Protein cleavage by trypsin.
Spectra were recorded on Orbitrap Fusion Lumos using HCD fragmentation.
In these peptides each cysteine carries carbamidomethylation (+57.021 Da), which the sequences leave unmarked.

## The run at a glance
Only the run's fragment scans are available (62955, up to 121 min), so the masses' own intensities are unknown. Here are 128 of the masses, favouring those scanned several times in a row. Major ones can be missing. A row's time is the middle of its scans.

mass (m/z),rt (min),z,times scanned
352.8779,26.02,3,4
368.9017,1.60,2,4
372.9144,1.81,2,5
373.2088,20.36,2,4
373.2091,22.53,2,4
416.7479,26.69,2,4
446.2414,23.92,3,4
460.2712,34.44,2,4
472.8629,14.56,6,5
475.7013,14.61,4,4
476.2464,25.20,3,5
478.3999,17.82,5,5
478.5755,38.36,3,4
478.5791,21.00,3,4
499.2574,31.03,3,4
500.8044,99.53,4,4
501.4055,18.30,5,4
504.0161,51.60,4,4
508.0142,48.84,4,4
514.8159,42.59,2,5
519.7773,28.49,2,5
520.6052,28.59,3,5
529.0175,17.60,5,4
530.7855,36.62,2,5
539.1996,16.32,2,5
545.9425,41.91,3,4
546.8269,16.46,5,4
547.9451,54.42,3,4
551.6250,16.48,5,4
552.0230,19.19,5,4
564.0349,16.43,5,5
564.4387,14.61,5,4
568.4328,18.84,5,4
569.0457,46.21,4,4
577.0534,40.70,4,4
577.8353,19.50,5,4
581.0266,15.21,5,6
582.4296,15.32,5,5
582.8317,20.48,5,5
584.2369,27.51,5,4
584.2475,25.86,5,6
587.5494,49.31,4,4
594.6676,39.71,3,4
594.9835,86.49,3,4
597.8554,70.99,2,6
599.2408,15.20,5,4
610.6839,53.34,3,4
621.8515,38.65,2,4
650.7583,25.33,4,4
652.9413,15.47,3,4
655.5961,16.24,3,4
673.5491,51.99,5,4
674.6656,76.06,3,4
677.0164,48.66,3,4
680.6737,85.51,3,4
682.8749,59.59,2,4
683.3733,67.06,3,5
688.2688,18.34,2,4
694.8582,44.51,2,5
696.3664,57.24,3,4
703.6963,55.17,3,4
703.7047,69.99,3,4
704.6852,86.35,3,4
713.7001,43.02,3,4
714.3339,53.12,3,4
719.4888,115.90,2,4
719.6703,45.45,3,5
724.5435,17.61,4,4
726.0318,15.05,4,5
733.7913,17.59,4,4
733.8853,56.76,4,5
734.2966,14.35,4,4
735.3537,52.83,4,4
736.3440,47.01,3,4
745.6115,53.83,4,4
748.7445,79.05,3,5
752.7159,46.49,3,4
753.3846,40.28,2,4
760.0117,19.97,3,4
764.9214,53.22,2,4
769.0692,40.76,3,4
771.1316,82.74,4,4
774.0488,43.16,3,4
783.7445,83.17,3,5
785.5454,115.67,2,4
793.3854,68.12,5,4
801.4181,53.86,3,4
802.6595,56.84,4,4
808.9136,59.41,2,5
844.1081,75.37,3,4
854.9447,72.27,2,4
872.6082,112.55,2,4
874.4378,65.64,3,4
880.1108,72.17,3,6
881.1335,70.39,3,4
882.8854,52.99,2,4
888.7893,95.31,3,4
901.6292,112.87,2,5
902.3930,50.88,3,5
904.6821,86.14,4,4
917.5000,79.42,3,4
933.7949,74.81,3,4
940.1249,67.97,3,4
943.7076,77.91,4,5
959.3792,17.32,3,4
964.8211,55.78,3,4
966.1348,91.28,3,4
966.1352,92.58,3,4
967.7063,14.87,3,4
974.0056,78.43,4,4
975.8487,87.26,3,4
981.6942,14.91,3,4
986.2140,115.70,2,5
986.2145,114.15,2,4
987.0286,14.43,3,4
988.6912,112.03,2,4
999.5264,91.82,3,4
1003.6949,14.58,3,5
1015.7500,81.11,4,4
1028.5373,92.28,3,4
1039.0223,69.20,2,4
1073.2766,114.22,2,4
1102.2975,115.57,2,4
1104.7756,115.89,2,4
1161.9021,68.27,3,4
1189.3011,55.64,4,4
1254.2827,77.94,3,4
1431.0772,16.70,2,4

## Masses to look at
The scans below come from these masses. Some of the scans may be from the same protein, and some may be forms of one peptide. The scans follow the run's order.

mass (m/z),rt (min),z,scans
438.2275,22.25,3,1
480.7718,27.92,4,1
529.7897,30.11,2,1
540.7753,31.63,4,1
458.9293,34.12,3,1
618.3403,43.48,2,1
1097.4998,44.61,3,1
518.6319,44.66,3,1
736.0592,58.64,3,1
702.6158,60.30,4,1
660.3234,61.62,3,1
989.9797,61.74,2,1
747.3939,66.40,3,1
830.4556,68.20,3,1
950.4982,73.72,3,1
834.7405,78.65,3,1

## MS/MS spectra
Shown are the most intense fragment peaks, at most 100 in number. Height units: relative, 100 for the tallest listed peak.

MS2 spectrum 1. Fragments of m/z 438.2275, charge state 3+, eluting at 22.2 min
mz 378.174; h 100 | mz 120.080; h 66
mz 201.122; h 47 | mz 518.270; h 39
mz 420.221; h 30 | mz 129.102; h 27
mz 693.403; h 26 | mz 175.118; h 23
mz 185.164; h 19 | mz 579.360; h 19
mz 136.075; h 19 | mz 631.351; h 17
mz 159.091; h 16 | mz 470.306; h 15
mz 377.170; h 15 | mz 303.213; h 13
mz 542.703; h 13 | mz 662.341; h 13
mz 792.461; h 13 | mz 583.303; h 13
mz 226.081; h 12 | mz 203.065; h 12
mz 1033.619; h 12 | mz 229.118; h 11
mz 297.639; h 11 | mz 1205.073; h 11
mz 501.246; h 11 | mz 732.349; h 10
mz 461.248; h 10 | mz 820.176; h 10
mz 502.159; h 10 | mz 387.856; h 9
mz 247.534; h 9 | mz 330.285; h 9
Candidate sequences: {"FSDNGVNYIKR": "95%"}
Ions assigned: {"175.118": "y1", "303.213": "y2", "579.360": "y4", "693.403": "y5", "583.303": "y10^2+", "120.080": "imm. F", "136.075": "imm. Y"}

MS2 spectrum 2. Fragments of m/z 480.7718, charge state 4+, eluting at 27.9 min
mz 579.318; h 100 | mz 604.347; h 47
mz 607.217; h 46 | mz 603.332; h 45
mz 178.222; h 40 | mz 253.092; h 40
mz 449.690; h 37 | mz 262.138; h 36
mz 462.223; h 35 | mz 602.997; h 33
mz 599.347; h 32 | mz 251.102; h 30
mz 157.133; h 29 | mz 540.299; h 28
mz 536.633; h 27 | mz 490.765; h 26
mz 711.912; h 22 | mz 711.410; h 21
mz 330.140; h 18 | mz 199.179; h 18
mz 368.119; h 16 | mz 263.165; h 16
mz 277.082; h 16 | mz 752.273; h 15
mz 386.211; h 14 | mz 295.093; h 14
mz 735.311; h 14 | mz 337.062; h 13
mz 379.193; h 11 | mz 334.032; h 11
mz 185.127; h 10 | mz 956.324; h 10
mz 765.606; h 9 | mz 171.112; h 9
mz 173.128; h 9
Candidate sequences: {"LAGAGETIKVPSVGDRPPR": "90%"}
Ions assigned: {"263.165": "y4^2+", "490.765": "y9^2+", "540.299": "y10^2+", "604.347": "y11^2+", "711.410": "y13^2+", "536.633": "y15^3+", "579.318": "y17^3+", "602.997": "y18^3+", "185.127": "b2", "157.133": "a2", "603.332": "y18^3+ isotope", "711.912": "y13^2+ isotope"}

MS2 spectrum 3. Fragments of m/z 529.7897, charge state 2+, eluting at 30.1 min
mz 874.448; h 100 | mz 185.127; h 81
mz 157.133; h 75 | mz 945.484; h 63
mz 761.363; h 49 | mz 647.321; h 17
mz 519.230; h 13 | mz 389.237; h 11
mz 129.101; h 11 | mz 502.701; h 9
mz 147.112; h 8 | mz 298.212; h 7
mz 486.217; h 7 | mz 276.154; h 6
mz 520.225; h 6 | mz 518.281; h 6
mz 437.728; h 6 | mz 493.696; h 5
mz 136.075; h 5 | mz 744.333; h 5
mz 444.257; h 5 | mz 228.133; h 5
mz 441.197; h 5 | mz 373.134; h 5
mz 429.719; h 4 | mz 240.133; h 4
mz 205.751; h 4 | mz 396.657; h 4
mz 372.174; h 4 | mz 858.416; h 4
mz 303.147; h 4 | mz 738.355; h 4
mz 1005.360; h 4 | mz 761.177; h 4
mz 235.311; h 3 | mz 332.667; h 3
Candidate sequences: {"IALNEELEK": "99%"}
Ions assigned: {"147.112": "y1", "276.154": "y2", "389.237": "y3", "518.281": "y4", "647.321": "y5", "761.363": "y6", "874.448": "y7", "437.728": "y7^2+", "945.484": "y8", "185.127": "b2", "298.212": "b3", "129.101": "y1-H2O", "744.333": "y6-NH3", "157.133": "a2", "228.133": "LN internal", "372.174": "EEL internal", "373.134": "NEE internal", "486.217": "LNEE internal"}

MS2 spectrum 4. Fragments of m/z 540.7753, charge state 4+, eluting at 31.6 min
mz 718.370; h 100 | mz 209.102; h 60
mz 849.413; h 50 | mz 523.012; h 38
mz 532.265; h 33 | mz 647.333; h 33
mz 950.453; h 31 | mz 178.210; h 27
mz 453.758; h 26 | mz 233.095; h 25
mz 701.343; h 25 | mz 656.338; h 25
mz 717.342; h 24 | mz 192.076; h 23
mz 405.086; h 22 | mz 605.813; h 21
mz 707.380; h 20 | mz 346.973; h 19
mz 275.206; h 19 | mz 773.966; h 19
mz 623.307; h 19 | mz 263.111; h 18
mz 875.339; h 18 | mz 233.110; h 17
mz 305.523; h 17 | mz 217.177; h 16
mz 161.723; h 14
Candidate sequences: {"AHAGKLENIFETMGQEEKK": "90%"}
Ions assigned: {"275.206": "y2", "718.370": "y6", "849.413": "y7", "950.453": "y8", "523.012": "y18^4+", "209.102": "b2", "707.380": "b7", "605.813": "b11^2+", "656.338": "b12^2+", "701.343": "y6-NH3", "647.333": "b12-H2O^2+", "233.095": "TM internal"}

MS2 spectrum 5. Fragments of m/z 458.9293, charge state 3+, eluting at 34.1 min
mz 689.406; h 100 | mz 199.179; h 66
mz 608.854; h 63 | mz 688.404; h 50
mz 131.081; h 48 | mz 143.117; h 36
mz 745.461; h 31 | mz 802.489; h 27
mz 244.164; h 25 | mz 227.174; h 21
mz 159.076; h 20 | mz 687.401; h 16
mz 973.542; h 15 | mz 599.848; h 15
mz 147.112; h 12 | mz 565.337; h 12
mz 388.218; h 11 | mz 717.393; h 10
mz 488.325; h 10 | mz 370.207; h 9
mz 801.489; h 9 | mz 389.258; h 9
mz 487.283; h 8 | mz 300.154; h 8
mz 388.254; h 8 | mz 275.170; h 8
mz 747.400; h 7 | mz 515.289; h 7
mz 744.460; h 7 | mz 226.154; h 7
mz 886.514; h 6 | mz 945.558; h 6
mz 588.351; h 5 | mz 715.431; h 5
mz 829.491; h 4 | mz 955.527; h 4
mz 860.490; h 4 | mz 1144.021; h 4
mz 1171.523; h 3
Candidate sequences: {"SASIRIPYVGSPK": "99%"}
Ions assigned: {"147.112": "y1", "244.164": "y2", "388.218": "y4", "487.283": "y5", "747.400": "y7", "860.490": "y8", "565.337": "y10^2+", "608.854": "y11^2+", "159.076": "b2", "515.289": "b5", "226.154": "y2-H2O", "370.207": "y4-H2O", "599.848": "y11-H2O^2+", "131.081": "a2"}

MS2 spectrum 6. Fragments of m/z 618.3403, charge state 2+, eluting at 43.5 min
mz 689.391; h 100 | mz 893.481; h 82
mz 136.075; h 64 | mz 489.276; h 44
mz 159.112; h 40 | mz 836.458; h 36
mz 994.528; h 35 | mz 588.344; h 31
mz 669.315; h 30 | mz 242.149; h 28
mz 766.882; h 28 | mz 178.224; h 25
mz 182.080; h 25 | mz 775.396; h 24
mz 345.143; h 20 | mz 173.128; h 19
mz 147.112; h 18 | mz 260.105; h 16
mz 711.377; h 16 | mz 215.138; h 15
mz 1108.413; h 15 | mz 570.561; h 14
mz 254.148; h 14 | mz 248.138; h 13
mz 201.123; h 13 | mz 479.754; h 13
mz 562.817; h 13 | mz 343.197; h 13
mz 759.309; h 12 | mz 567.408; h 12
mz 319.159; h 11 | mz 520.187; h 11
Candidate sequences: {"AGLTGFTVSNLR": "99%"}
Ions assigned: {"489.276": "y4", "588.344": "y5", "689.391": "y6", "836.458": "y7", "893.481": "y8", "994.528": "y9", "242.149": "b3", "343.197": "b4", "173.128": "TV-CO internal", "201.123": "TV internal", "215.138": "LT internal"}

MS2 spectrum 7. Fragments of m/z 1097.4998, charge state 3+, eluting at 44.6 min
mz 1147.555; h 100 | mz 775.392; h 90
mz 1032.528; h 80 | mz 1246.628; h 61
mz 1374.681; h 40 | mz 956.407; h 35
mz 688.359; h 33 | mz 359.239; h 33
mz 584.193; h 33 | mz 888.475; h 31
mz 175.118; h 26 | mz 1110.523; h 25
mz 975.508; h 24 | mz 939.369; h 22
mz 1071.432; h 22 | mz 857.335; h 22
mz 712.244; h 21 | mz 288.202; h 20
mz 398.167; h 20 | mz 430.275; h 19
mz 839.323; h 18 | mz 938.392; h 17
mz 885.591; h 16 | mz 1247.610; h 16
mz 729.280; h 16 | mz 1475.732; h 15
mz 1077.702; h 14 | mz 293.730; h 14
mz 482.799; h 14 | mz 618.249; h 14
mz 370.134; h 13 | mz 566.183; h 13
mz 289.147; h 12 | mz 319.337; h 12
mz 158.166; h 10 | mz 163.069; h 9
Candidate sequences: unassigned

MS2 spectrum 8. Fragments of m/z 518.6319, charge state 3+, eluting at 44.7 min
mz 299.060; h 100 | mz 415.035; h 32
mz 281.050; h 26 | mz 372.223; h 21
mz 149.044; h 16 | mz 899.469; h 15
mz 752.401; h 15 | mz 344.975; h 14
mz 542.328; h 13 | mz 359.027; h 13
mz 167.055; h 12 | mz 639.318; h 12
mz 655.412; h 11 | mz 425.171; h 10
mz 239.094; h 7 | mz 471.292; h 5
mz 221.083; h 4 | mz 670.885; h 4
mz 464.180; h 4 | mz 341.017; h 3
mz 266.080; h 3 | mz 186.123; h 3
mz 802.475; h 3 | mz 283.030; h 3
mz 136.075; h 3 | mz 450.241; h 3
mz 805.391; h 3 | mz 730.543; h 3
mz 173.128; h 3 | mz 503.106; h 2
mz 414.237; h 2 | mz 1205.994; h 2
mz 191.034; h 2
Candidate sequences: {"NVRPGDLFLAVPGAK": "99%"}
Ions assigned: {"372.223": "y4", "471.292": "y5", "542.328": "y6", "655.412": "y7", "802.475": "y8", "670.885": "y13^2+", "639.318": "b6", "752.401": "b7", "899.469": "b8", "450.241": "b8^2+", "186.123": "a2"}

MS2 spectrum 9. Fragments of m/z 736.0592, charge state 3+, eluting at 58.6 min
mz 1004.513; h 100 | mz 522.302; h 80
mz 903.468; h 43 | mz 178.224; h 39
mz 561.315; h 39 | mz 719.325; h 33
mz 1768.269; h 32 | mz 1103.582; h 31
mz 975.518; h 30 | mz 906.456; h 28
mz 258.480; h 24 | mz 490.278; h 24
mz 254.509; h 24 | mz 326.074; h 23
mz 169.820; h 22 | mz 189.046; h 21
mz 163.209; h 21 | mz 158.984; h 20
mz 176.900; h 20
Candidate sequences: {"HTAVIPIAGDQVTNDIAMALR": "90%"}
Ions assigned: {"490.278": "y4", "561.315": "y5", "903.468": "y8", "1004.513": "y9", "522.302": "b5", "975.518": "b10", "1103.582": "b11"}

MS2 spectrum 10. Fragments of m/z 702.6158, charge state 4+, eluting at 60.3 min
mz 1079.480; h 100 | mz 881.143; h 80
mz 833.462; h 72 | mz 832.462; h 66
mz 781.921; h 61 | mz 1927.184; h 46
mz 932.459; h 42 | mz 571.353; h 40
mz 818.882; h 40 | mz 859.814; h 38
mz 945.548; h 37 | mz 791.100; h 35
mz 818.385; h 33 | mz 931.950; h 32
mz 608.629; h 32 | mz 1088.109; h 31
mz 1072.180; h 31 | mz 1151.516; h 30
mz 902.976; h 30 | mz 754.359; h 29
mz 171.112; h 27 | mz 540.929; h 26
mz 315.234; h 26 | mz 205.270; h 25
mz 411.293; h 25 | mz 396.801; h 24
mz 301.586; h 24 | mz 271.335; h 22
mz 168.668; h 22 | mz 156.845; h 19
Candidate sequences: {"RISITFGGINLEDIKAPECFEIER": "60%"}
Ions assigned: {"1079.480": "y8", "818.385": "y13^2+", "931.950": "y15^2+", "571.353": "b5", "832.462": "b8", "945.548": "b9", "818.882": "y13^2+ isotope", "932.459": "y15^2+ isotope"}

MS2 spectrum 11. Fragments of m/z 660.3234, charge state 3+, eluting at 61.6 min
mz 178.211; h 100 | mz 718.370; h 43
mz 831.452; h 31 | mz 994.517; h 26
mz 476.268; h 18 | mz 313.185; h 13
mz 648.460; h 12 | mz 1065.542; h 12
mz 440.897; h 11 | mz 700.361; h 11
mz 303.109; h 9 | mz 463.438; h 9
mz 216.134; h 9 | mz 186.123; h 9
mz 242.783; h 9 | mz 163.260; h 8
Candidate sequences: {"GMNASPEGVAAYLSENAGKL": "90%"}
Ions assigned: {"718.370": "y7", "831.452": "y8", "994.517": "y9", "1065.542": "y10", "303.109": "b3", "700.361": "y7-H2O"}

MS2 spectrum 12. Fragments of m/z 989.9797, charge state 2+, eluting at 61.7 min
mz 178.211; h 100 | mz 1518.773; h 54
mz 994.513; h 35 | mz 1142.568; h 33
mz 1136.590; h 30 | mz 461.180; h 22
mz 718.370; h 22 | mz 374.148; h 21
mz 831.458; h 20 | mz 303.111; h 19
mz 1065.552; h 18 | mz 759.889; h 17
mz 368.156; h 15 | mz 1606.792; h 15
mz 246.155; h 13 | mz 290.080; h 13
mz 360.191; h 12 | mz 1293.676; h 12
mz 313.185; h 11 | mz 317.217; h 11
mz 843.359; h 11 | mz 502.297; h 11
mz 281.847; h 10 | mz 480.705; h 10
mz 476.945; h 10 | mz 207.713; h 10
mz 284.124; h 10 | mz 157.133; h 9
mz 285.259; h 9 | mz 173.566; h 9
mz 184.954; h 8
Same neutral mass as scan 11, in a different charge state and at about the same time. The peaks in common include that scan's b3, y7, y8, y9 and y10.
Candidate sequences: {"GMNASPEGVAAYLSENAGKL": "99%"}
Ions assigned: {"317.217": "y3", "502.297": "y5", "718.370": "y7", "831.458": "y8", "994.513": "y9", "1065.552": "y10", "1136.590": "y11", "1518.773": "y15", "759.889": "y15^2+", "303.111": "b3", "374.148": "b4", "461.180": "b5", "843.359": "b9", "284.124": "PEG internal"}

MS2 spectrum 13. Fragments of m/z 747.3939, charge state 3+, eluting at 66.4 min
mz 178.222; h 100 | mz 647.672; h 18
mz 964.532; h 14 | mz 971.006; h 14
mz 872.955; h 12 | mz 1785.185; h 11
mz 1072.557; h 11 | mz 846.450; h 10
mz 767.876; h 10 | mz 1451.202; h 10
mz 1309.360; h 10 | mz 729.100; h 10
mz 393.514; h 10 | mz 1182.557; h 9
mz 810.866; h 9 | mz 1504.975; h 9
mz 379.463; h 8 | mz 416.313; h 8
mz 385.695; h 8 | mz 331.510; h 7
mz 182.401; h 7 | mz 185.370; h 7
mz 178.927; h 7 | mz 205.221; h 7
Candidate sequences: {"LGEPVTLEELSSLIDEDRPK": "60%"}
Ions assigned: {"1072.557": "y9", "872.955": "y15^2+", "971.006": "y17^2+"}

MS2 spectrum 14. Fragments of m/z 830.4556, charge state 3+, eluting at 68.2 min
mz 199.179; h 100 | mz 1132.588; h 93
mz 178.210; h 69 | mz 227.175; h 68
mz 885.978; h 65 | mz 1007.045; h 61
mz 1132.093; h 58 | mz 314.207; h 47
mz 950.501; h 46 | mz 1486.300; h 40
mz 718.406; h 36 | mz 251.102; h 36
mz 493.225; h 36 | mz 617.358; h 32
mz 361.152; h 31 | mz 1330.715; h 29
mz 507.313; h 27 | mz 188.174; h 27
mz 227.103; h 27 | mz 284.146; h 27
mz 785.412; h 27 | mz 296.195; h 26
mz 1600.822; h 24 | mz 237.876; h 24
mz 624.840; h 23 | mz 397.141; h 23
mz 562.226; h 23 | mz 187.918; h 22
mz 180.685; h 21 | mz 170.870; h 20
Candidate sequences: not identified

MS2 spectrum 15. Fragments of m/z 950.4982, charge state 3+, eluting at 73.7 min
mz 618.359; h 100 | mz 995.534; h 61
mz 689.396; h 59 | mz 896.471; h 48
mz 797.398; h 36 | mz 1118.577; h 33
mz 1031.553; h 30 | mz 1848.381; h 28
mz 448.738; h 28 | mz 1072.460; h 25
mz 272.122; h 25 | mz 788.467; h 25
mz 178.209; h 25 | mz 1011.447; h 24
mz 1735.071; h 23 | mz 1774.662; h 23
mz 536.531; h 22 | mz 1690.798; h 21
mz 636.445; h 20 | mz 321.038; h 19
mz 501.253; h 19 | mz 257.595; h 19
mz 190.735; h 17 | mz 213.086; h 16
Candidate sequences: {"VAEALEYGMVGINTGLISNEVAPFGGIK": "60%"}
Ions assigned: {"618.359": "y6", "689.396": "y7", "788.467": "y8", "1031.553": "y10", "1118.577": "y11", "272.122": "AEA internal"}

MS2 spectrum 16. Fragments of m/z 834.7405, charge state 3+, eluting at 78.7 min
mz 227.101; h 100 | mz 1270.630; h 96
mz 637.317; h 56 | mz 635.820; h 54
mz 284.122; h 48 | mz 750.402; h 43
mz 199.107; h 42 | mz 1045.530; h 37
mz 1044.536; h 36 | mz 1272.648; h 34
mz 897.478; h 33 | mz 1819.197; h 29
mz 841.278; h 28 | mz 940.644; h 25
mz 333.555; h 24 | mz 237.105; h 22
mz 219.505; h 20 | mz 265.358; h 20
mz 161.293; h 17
Candidate sequences: {"STGIGDTVFAGPEPEFFIFDEVK": "60%"}
Ions assigned: {"637.317": "y5", "750.402": "y6", "1044.536": "y8", "1270.630": "y10", "635.820": "y10^2+", "199.107": "PE-CO internal", "227.101": "PE internal", "284.122": "GPE internal", "1045.530": "y8 isotope"}

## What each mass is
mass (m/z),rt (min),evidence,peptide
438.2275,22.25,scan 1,FSDNGVNYIKR
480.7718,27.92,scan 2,LAGAGETIKVPSVGDRPPR
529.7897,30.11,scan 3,IALNEELEK
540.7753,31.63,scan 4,AHAGKLENIFETMGQEEKK
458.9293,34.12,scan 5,SASIRIPYVGSPK
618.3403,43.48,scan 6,AGLTGFTVSNLR
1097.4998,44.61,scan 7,unknown
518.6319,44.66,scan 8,NVRPGDLFLAVPGAK
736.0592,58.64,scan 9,HTAVIPIAGDQVTNDIAMALR
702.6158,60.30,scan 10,RISITFGGINLEDIKAPECFEIER (uncertain)
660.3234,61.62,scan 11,GMNASPEGVAAYLSENAGKL
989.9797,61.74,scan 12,GMNASPEGVAAYLSENAGKL
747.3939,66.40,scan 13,LGEPVTLEELSSLIDEDRPK (uncertain)
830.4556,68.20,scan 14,unknown
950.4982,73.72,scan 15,VAEALEYGMVGINTGLISNEVAPFGGIK (uncertain)
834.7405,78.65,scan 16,STGIGDTVFAGPEPEFFIFDEVK (uncertain)